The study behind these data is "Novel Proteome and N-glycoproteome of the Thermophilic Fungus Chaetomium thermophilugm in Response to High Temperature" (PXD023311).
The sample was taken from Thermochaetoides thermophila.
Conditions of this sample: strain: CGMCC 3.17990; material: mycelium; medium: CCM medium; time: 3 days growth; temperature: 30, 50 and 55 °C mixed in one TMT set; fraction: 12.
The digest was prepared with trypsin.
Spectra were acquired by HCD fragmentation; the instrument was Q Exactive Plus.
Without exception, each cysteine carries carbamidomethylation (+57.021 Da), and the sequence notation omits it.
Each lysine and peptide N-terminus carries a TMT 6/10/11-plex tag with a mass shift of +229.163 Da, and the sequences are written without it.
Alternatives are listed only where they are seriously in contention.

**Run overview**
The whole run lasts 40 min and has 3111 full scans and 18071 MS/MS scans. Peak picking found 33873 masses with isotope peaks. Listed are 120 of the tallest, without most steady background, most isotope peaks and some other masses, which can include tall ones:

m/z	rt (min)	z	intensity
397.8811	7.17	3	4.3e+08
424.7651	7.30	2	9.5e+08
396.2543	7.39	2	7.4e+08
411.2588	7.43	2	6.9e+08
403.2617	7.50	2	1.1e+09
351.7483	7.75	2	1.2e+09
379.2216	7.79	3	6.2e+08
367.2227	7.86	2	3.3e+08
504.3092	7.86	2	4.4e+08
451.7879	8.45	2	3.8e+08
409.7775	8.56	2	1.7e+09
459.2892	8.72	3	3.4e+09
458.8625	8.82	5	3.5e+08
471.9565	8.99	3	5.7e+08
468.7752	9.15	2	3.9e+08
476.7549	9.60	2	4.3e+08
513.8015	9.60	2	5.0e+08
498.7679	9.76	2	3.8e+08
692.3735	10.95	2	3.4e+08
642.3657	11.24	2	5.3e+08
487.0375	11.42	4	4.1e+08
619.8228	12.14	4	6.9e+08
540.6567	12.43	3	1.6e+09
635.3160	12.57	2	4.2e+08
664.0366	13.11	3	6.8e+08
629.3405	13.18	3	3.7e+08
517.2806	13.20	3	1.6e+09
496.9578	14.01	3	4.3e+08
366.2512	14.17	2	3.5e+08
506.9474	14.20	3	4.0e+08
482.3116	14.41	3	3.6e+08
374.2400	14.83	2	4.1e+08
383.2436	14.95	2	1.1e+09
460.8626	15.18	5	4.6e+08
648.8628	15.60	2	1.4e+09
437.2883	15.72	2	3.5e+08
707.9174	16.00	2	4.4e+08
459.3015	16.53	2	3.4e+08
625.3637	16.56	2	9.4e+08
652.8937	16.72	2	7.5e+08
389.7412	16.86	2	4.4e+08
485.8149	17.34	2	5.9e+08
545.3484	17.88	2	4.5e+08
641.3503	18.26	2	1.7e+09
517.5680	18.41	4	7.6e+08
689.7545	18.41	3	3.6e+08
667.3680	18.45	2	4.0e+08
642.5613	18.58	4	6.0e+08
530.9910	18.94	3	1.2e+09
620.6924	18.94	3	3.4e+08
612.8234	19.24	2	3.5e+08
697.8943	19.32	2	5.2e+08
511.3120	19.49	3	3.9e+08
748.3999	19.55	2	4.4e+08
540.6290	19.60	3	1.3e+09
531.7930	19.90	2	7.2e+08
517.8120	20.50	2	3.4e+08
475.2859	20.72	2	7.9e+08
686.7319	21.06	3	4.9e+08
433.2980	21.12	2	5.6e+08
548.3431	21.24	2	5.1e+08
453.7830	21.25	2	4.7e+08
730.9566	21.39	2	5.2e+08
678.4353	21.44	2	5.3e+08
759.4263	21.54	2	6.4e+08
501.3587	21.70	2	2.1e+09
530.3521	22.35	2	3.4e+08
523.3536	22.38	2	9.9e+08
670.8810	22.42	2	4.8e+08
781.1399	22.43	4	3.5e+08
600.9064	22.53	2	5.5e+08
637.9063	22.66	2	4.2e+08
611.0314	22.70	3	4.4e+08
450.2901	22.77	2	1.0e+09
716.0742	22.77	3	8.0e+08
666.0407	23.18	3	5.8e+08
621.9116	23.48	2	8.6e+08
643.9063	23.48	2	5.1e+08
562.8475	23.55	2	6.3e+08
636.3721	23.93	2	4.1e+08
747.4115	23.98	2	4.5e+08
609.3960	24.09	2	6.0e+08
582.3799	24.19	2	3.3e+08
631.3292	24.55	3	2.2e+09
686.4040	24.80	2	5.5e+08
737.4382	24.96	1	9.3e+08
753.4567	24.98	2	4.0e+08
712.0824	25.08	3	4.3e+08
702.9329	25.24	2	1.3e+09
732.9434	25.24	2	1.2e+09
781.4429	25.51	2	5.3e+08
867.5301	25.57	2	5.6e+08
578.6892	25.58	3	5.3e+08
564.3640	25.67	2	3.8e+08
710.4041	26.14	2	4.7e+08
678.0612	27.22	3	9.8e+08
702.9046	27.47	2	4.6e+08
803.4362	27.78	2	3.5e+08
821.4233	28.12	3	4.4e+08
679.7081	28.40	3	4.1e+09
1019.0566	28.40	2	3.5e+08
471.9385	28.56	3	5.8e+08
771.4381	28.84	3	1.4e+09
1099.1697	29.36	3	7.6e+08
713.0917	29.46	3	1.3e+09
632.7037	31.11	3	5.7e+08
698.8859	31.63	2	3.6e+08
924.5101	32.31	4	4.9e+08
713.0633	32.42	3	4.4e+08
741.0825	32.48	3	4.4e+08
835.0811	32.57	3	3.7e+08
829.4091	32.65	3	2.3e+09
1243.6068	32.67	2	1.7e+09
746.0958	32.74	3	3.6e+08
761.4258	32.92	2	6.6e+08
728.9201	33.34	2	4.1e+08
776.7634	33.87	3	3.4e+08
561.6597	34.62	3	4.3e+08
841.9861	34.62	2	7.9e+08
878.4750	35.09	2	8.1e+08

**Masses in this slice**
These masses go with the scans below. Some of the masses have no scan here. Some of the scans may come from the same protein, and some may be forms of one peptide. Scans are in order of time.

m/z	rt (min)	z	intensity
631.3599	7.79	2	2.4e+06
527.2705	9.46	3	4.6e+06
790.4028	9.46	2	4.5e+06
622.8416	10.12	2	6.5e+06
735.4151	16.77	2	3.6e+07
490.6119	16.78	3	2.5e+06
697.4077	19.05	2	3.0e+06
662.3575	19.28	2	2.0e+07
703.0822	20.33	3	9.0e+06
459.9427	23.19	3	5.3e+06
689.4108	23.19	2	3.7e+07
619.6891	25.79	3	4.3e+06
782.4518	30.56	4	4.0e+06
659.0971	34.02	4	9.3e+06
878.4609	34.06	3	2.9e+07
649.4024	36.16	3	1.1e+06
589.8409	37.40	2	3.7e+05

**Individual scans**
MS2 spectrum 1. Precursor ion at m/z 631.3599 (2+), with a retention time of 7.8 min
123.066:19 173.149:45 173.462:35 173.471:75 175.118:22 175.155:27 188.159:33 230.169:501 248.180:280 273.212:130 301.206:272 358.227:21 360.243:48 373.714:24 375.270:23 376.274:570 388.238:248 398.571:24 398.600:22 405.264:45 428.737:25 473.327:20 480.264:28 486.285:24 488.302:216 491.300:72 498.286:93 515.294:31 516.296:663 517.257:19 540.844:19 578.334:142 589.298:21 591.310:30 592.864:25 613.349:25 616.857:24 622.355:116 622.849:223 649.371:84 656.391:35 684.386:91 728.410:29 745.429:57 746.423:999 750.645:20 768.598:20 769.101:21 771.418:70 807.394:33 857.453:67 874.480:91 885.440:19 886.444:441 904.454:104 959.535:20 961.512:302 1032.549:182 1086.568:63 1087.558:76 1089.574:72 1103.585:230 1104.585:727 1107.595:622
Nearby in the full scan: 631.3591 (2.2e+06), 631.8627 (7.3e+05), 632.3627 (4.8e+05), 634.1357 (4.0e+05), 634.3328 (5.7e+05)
Interpreted peaks: y1 (376.274) | y2 (491.300) | y3 (578.334) | y4 (649.371) | y5 (746.423) | y5++ (373.714) | y6 (874.480) | y7 (961.512) | b1 (301.206) | b2 (388.238) | b3 (516.296) | b4 (613.349) | b5 (684.386) | b6 (771.418) | b7 (886.444) | y5-H2O (728.410) | y6-NH3 (857.453) | y6-H2O++ (428.737) | b3-H2O (498.286) | a1 (273.212) | a2 (360.243) | a3 (488.302) | a5 (656.391) | prec-H2O++ (622.355) | prec-NH3++ (622.849) | cleaved tag (230.169)
Peptide matches:
* ASQPASDK (confidence 0.99)

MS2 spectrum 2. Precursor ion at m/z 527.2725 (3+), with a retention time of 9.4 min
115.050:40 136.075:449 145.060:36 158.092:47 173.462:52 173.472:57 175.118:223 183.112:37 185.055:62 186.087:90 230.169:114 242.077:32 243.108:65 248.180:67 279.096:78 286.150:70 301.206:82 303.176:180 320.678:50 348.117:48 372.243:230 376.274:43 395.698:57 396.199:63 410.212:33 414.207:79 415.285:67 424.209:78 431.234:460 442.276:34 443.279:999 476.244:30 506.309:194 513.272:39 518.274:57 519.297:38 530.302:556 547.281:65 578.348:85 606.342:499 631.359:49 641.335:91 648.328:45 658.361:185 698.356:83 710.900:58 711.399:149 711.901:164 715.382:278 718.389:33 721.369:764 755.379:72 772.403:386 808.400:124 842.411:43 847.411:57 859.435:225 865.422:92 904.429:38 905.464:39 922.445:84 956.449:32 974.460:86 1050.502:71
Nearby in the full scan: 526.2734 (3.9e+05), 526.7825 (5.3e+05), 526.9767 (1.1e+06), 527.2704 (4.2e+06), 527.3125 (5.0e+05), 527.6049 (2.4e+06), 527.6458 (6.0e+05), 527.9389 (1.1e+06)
Interpreted peaks: y1 (175.118) | y2 (303.176) | y3 (431.234) | y4 (530.302) | y5 (658.361) | y6 (715.382) | y7 (772.403) | y8 (859.435) | y9 (974.460) | b1 (301.206) | b2 (372.243) | b3 (443.279) | b4 (606.342) | b5 (721.369) | b6 (808.400) | b7 (865.422) | b8 (922.445) | b9 (1050.502) | y1-NH3 (158.092) | y2-NH3 (286.150) | y3-NH3 (414.207) | y4-NH3 (513.272) | y5-NH3 (641.335) | y6-NH3 (698.356) | y7-NH3 (755.379) | y8-NH3 (842.411) | y9-H2O (956.449) | b7-H2O (847.411) | b8-H2O (904.429) | a3 (415.285) | a4 (578.348) | int(GG) (115.050) | int(SG) (145.060) | int(GQ) (186.087) | int(GGQ) (243.108) | int(YD) (279.096) | imm. Y (136.075) | cleaved tag (230.169)
Peptide matches:
* AAAYDSGGQVQQR (confidence 0.99)

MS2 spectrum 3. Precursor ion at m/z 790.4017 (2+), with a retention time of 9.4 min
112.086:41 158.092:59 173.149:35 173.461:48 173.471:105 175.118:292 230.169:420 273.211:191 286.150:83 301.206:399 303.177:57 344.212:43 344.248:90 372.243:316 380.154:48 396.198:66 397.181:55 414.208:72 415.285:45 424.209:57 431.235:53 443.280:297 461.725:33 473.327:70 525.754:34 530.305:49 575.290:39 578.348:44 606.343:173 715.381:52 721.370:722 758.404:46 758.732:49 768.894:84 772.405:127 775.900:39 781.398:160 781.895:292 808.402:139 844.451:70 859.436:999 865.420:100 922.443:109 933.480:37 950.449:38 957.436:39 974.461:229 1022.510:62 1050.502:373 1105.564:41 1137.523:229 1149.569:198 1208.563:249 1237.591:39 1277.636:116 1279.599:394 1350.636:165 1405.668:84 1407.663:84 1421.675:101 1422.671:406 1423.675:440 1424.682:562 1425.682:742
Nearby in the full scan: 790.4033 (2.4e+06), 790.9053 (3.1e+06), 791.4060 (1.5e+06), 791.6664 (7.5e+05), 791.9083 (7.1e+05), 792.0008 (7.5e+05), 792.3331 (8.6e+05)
The same neutral mass as scan 2, at another charge and at about the same time. The peaks in common include scan 2's y1, y2, y3, y4, y6, y7, y8 and y9.
Interpreted peaks: y1 (175.118) | y2 (303.177) | y3 (431.235) | y4 (530.305) | y6 (715.381) | y7 (772.405) | y8 (859.436) | y9 (974.461) | y10 (1137.523) | y11 (1208.563) | y12 (1279.599) | b1 (301.206) | b2 (372.243) | b3 (443.280) | b4 (606.343) | b5 (721.370) | b6 (808.402) | b7 (865.420) | b8 (922.443) | b9 (1050.502) | b10 (1149.569) | b11 (1277.636) | y1-NH3 (158.092) | y2-NH3 (286.150) | y3-NH3 (414.208) | y9-NH3 (957.436) | a1 (273.211) | a2 (344.248) | a3 (415.285) | a4 (578.348) | a9 (1022.510) | prec-H2O++ (781.398) | prec-NH3++ (781.895) | imm. R-NH3 (112.086) | cleaved tag (230.169)
Peptide matches:
* AAAYDSGGQVQQR (confidence 0.99)

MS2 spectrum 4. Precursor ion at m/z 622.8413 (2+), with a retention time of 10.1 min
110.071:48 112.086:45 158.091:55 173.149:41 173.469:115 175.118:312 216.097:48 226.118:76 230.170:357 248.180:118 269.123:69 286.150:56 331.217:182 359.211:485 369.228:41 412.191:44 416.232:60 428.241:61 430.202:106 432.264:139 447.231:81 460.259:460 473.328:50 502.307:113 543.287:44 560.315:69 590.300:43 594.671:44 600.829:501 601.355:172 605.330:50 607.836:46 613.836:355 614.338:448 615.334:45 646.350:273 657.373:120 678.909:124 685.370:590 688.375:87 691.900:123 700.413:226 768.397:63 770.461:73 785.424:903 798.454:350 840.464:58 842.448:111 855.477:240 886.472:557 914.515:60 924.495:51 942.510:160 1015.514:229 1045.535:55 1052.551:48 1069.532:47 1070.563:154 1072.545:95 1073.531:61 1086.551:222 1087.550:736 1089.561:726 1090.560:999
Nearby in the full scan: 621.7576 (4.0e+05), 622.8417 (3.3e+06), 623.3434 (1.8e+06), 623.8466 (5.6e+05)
Interpreted peaks: y1 (175.118) | y4 (447.231) | y5 (560.315) | y7 (688.375) | y8 (785.424) | y9 (886.472) | b1 (359.211) | b2 (460.259) | b4 (614.338) | b5 (685.370) | b6 (798.454) | b7 (855.477) | b8 (942.510) | b9 (1070.563) | y1-NH3 (158.091) | y2-NH3 (286.150) | y4-NH3 (430.202) | y5-NH3 (543.287) | y8-NH3 (768.397) | b8-H2O (924.495) | b9-H2O (1052.551) | a1 (331.217) | a2 (432.264) | a5 (657.373) | a6 (770.461) | a8 (914.515) | prec-H2O++ (613.836) | int(SQ) (216.097) | int(PGA) (226.118) | imm. R-NH3 (112.086) | cleaved tag (230.170)
Peptide matches:
* ETPGAIGSQR (confidence 0.99)

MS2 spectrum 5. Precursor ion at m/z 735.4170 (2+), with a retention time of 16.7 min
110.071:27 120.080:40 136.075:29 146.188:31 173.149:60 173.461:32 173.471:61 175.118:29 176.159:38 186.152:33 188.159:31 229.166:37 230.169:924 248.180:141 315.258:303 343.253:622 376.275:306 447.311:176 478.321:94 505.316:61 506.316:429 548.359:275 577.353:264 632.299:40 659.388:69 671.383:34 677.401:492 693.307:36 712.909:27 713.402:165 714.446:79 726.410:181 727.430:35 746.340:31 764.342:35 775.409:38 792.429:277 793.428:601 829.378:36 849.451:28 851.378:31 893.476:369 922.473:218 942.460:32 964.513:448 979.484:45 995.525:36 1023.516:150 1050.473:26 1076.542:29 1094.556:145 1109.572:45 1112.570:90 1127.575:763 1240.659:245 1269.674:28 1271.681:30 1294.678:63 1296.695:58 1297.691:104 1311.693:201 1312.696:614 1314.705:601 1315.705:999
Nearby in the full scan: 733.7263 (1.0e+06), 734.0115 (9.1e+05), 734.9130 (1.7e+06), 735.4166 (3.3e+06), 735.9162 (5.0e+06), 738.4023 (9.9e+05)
Interpreted peaks: y1 (376.275) | y2 (447.311) | y3 (548.359) | y4 (677.401) | y5 (792.429) | y6 (893.476) | y7 (964.513) | y8 (1127.575) | b1 (343.253) | b2 (506.316) | b3 (577.353) | b5 (793.428) | b6 (922.473) | b7 (1023.516) | b8 (1094.556) | y4-H2O (659.388) | y8-H2O (1109.572) | b8-H2O (1076.542) | a1 (315.258) | a2 (478.321) | a7 (995.525) | prec-H2O++ (726.410) | imm. Y (136.075) | cleaved tag (230.169)
Peptide matches:
* LYATDETAK (confidence 0.99)

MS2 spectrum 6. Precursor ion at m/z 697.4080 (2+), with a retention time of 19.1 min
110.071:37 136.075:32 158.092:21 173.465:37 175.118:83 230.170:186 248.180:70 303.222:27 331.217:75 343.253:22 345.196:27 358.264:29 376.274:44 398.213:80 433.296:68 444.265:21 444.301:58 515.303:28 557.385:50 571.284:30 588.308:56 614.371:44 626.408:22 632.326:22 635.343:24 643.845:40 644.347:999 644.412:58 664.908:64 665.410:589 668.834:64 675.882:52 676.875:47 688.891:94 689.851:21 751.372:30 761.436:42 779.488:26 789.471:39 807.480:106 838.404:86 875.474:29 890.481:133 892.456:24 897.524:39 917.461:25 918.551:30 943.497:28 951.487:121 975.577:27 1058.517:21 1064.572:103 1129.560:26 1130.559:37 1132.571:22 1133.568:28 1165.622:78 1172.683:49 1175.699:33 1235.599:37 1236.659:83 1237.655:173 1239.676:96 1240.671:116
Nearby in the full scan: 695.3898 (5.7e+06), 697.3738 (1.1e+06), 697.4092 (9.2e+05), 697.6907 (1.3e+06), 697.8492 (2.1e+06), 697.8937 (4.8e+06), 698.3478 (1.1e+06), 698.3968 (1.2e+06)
Interpreted peaks: y1 (376.274) | y2 (433.296) | y7 (918.551) | y1-H2O (358.264) | b7-CH4SO (897.524) | b7-H2O (943.497) | prec-CH4SO++ (665.410) | prec-NH3++ (688.891) | cleaved tag (230.170)
Peptide matches:
* M(ox)VSGIIDGK (confidence 0.60)
Probably co-isolated: TILSYPASTGR, 2+, precursor 697.89. Ions: y1 (175.118) | b2 (444.301) | b3 (557.385) | y6 (588.308) | y7 (751.372) | b5 (807.480) | y8 (838.404) | y9 (951.487) | b7 (975.577) | y10 (1064.572)

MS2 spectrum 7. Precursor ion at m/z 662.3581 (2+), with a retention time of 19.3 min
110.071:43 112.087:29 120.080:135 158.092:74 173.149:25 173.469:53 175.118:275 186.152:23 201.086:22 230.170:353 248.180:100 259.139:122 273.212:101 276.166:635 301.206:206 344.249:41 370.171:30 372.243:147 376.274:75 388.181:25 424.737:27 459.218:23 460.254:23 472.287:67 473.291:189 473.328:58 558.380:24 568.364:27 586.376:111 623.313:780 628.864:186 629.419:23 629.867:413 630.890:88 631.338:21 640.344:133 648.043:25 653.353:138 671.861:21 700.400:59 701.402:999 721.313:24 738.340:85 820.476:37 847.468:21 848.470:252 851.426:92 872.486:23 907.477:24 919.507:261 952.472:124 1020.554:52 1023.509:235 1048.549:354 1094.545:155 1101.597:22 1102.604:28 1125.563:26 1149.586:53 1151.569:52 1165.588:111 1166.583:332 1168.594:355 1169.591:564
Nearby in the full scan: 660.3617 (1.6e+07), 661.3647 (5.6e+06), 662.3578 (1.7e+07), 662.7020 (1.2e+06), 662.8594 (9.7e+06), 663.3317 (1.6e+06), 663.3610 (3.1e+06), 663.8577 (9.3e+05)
Interpreted peaks: y1 (175.118) | y2 (276.166) | y5 (623.313) | y6 (738.340) | y7 (851.426) | y8 (952.472) | y9 (1023.509) | b1 (301.206) | b2 (372.243) | b3 (473.291) | b4 (586.376) | b5 (701.402) | b6 (848.470) | b7 (919.507) | b8 (1048.549) | b9 (1149.586) | y1-NH3 (158.092) | y2-NH3 (259.139) | y3-NH3 (388.181) | y4-NH3 (459.218) | y6-NH3 (721.313) | b4-H2O (568.364) | a1 (273.212) | a2 (344.249) | a4 (558.380) | a6 (820.476) | a8 (1020.554) | prec-H2O++ (653.353) | int(AE) (201.086) | imm. R-NH3 (112.087) | imm. F (120.080) | cleaved tag (230.170)
Peptide matches:
* AATIDFAETR (confidence 0.99)

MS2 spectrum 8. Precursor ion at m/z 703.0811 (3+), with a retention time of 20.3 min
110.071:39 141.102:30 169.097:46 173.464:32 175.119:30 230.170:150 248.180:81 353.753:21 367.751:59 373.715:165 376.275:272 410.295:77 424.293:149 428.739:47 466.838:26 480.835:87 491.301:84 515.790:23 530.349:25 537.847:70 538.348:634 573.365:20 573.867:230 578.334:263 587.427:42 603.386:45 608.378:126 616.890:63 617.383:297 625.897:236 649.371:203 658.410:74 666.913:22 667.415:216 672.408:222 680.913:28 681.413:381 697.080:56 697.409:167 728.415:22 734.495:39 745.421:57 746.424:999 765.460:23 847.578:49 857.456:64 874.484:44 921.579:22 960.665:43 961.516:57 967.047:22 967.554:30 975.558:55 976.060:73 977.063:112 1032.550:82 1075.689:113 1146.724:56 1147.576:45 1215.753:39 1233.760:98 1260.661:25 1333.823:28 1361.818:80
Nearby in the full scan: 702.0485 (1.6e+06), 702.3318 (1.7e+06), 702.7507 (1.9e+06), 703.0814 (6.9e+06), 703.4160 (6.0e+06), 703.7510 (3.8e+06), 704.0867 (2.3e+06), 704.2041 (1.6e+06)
Relative to scan 1, this peptide measures about 845.52 Da heavier. Recurring here: scan 1's y1, y2, y3, y4, y5, y5++, y6 and y7. Moved by the same mass: that scan's b1 to 1146.724 (b6 here), b2 to 1233.760 (b7 here), b3 to 1361.818 (b8 here).
Interpreted peaks: y1 (376.275) | y2 (491.301) | y3 (578.334) | y4 (649.371) | y5 (746.424) | y5++ (373.715) | y6 (874.484) | y7 (961.516) | y8 (1032.550) | y9 (1147.576) | y10 (1260.661) | b1 (587.427) | b2 (734.495) | b2++ (367.751) | b3 (847.578) | b3++ (424.293) | b4 (960.665) | b4++ (480.835) | b5 (1075.689) | b5++ (538.348) | b6 (1146.724) | b6++ (573.867) | b7 (1233.760) | b7++ (617.383) | b8 (1361.818) | b8++ (681.413) | b10++ (765.460) | y5-H2O (728.415) | y6-NH3 (857.456) | y6-H2O++ (428.739) | b7-H2O (1215.753) | b7-H2O++ (608.378) | b8-H2O++ (672.408) | a8 (1333.823) | prec-H2O+++ (697.080) | prec-NH3+++ (697.409) | int(PA-CO) (141.102) | int(PA) (169.097) | cleaved tag (230.170)
Peptide matches:
* KFIIN(deam)ASQPASDK (confidence 0.99)

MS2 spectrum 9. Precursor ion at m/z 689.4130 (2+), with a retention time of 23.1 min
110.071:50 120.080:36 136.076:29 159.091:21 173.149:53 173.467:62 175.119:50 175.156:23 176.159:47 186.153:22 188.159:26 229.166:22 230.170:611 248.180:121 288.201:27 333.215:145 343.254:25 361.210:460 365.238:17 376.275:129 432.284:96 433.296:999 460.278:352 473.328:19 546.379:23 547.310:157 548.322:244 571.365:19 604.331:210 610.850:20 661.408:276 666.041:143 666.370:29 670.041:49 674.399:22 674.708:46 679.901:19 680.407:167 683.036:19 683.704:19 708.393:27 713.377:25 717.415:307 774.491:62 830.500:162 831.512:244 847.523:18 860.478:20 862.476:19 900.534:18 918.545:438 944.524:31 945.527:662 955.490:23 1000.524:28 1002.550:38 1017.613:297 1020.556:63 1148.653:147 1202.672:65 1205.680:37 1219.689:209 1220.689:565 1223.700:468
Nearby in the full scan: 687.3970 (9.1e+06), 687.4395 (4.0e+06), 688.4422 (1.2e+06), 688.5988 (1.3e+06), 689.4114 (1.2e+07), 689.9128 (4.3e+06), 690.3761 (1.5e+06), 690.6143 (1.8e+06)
Interpreted peaks: y1 (376.275) | y2 (433.296) | y3 (548.322) | y4 (661.408) | y5 (774.491) | y6 (831.512) | y7 (918.545) | y8 (1017.613) | b1 (361.210) | b2 (460.278) | b3 (547.310) | b4 (604.331) | b5 (717.415) | b6 (830.500) | b7 (945.527) | b8 (1002.550) | y7-H2O (900.534) | a1 (333.215) | a2 (432.284) | prec-H2O++ (680.407) | cleaved tag (230.170)
Peptide matches:
* MVSGIIDGK (confidence 0.99)

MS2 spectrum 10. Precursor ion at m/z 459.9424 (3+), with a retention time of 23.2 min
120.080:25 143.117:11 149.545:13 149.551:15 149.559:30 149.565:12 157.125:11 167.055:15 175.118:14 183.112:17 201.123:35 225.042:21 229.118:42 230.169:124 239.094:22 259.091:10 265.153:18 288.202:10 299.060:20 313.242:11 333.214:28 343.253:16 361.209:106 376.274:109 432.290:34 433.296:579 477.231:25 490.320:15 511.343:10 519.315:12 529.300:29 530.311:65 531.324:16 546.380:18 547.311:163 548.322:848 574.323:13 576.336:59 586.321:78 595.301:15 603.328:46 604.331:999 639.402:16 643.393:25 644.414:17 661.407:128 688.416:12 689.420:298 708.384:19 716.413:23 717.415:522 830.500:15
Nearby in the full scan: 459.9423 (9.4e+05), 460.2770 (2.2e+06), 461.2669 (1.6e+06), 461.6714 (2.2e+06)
The same neutral mass as scan 9, at another charge and at about the same time. Recurring here: scan 9's b3, b4, b5, b6, y1, y2, y3 and y4.
Interpreted peaks: y1 (376.274) | y2 (433.296) | y3 (548.322) | y4 (661.407) | b1 (361.209) | b3 (547.311) | b4 (604.331) | b5 (717.415) | b6 (830.500) | y3-H2O (530.311) | y4-H2O (643.393) | b3-H2O (529.300) | b4-H2O (586.321) | a1 (333.214) | a3 (519.315) | a4 (576.336) | a5 (689.420) | int(ID-CO) (201.123) | int(ID) (229.118) | cleaved tag (230.169)
Peptide matches:
* MVSGIIDGK (confidence 0.99)

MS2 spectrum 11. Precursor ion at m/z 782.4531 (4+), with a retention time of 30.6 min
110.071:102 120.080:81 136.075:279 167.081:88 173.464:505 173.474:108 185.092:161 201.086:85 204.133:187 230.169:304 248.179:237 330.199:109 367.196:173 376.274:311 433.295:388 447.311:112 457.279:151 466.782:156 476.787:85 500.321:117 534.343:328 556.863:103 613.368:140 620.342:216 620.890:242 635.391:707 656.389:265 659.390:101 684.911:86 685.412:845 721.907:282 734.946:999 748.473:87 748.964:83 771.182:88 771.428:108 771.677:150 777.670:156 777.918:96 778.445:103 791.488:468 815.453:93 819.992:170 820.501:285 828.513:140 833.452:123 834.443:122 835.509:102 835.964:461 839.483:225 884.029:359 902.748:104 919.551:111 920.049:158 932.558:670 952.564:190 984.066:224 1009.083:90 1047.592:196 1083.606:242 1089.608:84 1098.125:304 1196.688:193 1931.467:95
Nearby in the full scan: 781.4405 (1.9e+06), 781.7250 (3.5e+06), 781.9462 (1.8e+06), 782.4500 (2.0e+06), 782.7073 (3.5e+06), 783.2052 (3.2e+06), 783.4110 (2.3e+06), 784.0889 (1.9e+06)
Interpreted peaks: y1 (376.274) | y2 (433.295) | y3 (534.343) | y4 (635.391) | y5 (748.473) | y6 (835.509) | y7 (932.558) | y7++ (466.782) | y8 (1047.592) | b5++ (500.321) | b6++ (556.863) | b7++ (620.890) | b8++ (685.412) | b9++ (734.946) | b10++ (791.488) | b11++ (819.992) | b12++ (884.029) | b13++ (919.551) | b14++ (984.066) | b16++ (1098.125) | b16-NH3++ (1089.608) | int(PS-H2O) (167.081) | int(PS) (185.092) | int(AE) (201.086) | cleaved tag (230.169) | b11++ isotope (820.501) | b13++ isotope (920.049)
Peptide matches:
* KAVNQLQEVLGQAELDPSLTTGK (confidence 0.99)

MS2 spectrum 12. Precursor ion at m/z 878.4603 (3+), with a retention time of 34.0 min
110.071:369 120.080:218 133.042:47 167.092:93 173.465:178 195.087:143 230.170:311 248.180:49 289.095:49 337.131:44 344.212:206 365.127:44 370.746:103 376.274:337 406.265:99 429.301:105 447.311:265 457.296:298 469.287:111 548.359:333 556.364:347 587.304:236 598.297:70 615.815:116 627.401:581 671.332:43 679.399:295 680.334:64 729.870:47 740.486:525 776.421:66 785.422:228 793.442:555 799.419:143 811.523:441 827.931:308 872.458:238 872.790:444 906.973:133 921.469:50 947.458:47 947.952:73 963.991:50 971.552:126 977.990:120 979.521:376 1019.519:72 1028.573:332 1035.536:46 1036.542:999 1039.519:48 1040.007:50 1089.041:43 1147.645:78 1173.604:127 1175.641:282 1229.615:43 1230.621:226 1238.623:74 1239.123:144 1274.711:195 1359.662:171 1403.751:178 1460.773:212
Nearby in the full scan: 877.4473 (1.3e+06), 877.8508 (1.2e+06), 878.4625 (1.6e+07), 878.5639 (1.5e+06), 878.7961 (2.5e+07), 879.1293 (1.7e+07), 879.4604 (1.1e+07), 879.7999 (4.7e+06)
Interpreted peaks: y1 (376.274) | y2 (447.311) | y3 (548.359) | y4 (679.399) | y5 (793.442) | y6 (979.521) | y7 (1036.542) | y8 (1173.604) | y8++ (587.304) | y9 (1230.621) | y9++ (615.815) | y10 (1359.662) | y10++ (680.334) | y11++ (729.870) | y18++ (1089.041) | b1 (344.212) | b2 (457.296) | b3 (556.364) | b4 (627.401) | b5 (740.486) | b6 (811.523) | b7 (971.552) | b8 (1028.573) | b9 (1175.641) | b10 (1274.711) | b11 (1403.751) | b12 (1460.773) | b13++ (799.419) | b14++ (827.931) | b16++ (977.990) | y5-NH3 (776.421) | y7-NH3 (1019.519) | y10-H2O++ (671.332) | a2 (429.301) | a9 (1147.645) | prec-H2O+++ (872.458) | prec-NH3+++ (872.790) | int(GH-CO) (167.092) | int(GH) (195.087) | int(ACG) (289.095) | int(CGF) (365.127) | imm. H (110.071) | imm. F (120.080) | imm. C(cam) (133.042) | cleaved tag (230.170)
Peptide matches:
* NIVAIACGFVEGHGWNMTAK (confidence 0.99)

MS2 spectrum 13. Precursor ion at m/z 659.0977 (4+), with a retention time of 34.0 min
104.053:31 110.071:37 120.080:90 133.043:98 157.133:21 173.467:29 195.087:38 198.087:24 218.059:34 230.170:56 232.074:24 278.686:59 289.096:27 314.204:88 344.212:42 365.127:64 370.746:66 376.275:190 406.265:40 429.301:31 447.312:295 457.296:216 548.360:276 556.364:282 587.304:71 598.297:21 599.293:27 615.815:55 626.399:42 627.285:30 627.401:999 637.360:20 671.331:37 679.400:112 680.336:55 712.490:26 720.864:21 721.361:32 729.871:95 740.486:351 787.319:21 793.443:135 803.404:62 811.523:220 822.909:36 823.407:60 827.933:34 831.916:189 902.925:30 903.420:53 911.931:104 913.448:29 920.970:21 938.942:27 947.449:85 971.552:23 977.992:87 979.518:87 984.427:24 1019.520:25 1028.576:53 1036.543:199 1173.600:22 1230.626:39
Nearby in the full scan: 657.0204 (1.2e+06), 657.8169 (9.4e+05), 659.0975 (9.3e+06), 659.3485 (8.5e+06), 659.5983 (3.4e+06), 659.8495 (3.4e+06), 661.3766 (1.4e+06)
The same neutral mass as scan 12, at another charge and at about the same time. Shared peaks include that scan's y6, y7, y8, y8++, y9, y9++, y10++ and y11++.
Interpreted peaks: y1 (376.275) | y2 (447.312) | y3 (548.360) | y4 (679.400) | y5 (793.443) | y6 (979.518) | y7 (1036.543) | y8 (1173.600) | y8++ (587.304) | y9 (1230.626) | y9++ (615.815) | y10++ (680.336) | y11++ (729.871) | y12++ (803.404) | y13++ (831.916) | y14++ (911.931) | y15++ (947.449) | b1 (344.212) | b2 (457.296) | b3 (556.364) | b4 (627.401) | b5 (740.486) | b6 (811.523) | b7 (971.552) | b8 (1028.576) | b14++ (827.933) | b15++ (920.970) | b16++ (977.992) | y7-NH3 (1019.520) | y10-H2O++ (671.331) | y11-H2O++ (720.864) | y11-NH3++ (721.361) | y13-H2O++ (822.909) | y13-NH3++ (823.407) | y14-H2O++ (902.925) | y14-NH3++ (903.420) | y15-NH3++ (938.942) | a2 (429.301) | a5 (712.490) | int(GH) (195.087) | int(CG) (218.059) | int(AC) (232.074) | int(ACG) (289.096) | int(CGF) (365.127) | imm. M (104.053) | imm. H (110.071) | imm. F (120.080) | imm. C(cam) (133.043) | cleaved tag (230.170)
Peptide matches:
* NIVAIACGFVEGHGWNMTAK (confidence 0.99)

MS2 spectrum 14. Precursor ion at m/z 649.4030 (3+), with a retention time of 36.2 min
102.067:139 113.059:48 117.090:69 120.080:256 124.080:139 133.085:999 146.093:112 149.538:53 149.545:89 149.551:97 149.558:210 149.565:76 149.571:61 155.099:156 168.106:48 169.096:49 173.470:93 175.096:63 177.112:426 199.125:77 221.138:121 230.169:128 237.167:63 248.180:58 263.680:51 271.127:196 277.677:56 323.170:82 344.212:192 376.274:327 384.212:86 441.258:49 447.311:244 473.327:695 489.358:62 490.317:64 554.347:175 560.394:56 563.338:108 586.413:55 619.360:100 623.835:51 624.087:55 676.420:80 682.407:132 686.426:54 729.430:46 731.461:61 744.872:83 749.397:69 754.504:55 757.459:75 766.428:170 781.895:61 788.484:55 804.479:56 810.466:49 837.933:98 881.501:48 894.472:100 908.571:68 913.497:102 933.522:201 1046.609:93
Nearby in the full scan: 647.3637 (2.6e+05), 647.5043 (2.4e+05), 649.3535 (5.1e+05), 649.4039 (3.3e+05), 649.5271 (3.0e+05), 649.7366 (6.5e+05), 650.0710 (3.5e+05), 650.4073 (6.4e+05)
Interpreted peaks: none
Peptide matches: no peptide assigned

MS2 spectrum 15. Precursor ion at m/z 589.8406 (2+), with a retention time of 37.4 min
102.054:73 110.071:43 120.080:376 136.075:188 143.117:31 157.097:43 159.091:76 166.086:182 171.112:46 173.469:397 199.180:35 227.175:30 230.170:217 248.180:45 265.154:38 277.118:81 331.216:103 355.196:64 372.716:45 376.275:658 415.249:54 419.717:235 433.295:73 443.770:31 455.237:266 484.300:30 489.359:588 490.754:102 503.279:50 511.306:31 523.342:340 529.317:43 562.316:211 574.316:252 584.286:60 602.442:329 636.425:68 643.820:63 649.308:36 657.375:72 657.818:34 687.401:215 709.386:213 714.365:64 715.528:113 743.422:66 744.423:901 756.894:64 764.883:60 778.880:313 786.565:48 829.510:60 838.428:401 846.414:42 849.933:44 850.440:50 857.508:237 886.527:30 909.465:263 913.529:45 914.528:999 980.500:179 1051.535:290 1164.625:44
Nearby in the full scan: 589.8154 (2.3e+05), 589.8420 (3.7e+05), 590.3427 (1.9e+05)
Interpreted peaks: none
Peptide matches: no reliable match
A peptide near this m/z would explain some peaks: NAFFEAAALLLK, 3+, precursor 589.36. Ions: y1 (376.275) | b2 (415.249) | y2 (489.359) | b3 (562.316) | y3 (602.442) | b4 (709.386) | y4 (715.528) | y5 (786.565) | b5 (838.428) | b6 (909.465) | b7 (980.500) | b8 (1051.535) | b9 (1164.625)

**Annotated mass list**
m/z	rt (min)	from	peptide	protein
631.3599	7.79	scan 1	ASQPASDK	60S ribosomal protein L22-like protein (G0SDS8)
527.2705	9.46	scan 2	AAAYDSGGQVQQR	Putative phosphatidylinositol 4,5-bisphosphate protein (G0SAZ0)
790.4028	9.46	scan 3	AAAYDSGGQVQQR	Putative phosphatidylinositol 4,5-bisphosphate protein (G0SAZ0)
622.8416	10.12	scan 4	ETPGAIGSQR	Uncharacterized protein (G0RYR7)
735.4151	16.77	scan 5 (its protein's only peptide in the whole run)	LYATDETAK	ethanolamine-phosphate cytidylyltransferase (G0SEA4) (rests on one peptide)
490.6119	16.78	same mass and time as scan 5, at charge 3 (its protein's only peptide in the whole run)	LYATDETAK	ethanolamine-phosphate cytidylyltransferase (G0SEA4) (rests on one peptide)
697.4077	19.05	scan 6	M(ox)VSGIIDGK (uncertain)	Glycerol-3-phosphate dehydrogenase [NAD(+)] (G0SC59), if the peptide is right
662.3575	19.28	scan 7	AATIDFAETR	Uncharacterized protein (G0RYR7)
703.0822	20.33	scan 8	KFIIN(deam)ASQPASDK	60S ribosomal protein L22-like protein (G0SDS8)
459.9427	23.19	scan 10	MVSGIIDGK	Glycerol-3-phosphate dehydrogenase [NAD(+)] (G0SC59)
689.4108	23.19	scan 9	MVSGIIDGK	Glycerol-3-phosphate dehydrogenase [NAD(+)] (G0SC59)
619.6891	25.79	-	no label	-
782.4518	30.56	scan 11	KAVNQLQEVLGQAELDPSLTTGK	Putative phosphatidylinositol 4,5-bisphosphate protein (G0SAZ0)
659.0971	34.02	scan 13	NIVAIACGFVEGHGWNMTAK	Glycerol-3-phosphate dehydrogenase [NAD(+)] (G0SC59)
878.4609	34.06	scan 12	NIVAIACGFVEGHGWNMTAK	Glycerol-3-phosphate dehydrogenase [NAD(+)] (G0SC59)
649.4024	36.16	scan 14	no label	-
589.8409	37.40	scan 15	no label	-

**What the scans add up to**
- Scans 1 and 8: 2 peptides of 60S ribosomal protein L22-like protein (CTHT_0052850, G0SDS8, Chaetomium thermophilum). These scans cover residues 20-32 of its 127 residues.
- Scans 2, 3 and 11: 2 peptides of Putative phosphatidylinositol 4,5-bisphosphate protein (CTHT_0048290, G0SAZ0, Chaetomium thermophilum). These scans cover residues 390-412 and 884-896 of its 940 residues.
- Scans 4 and 7: 2 peptides of Uncharacterized protein (CTHT_0007650, G0RYR7, Chaetomium thermophilum). These scans cover residues 418-427 and 560-569 of its 631 residues.
- Scans 9, 10, 12 and 13: 2 peptides of Glycerol-3-phosphate dehydrogenase [NAD(+)] (CTHT_0056030, G0SC59, Chaetomium thermophilum). These scans cover residues 268-287 and 388-396 of its 408 residues. Scan 6 may belong here too.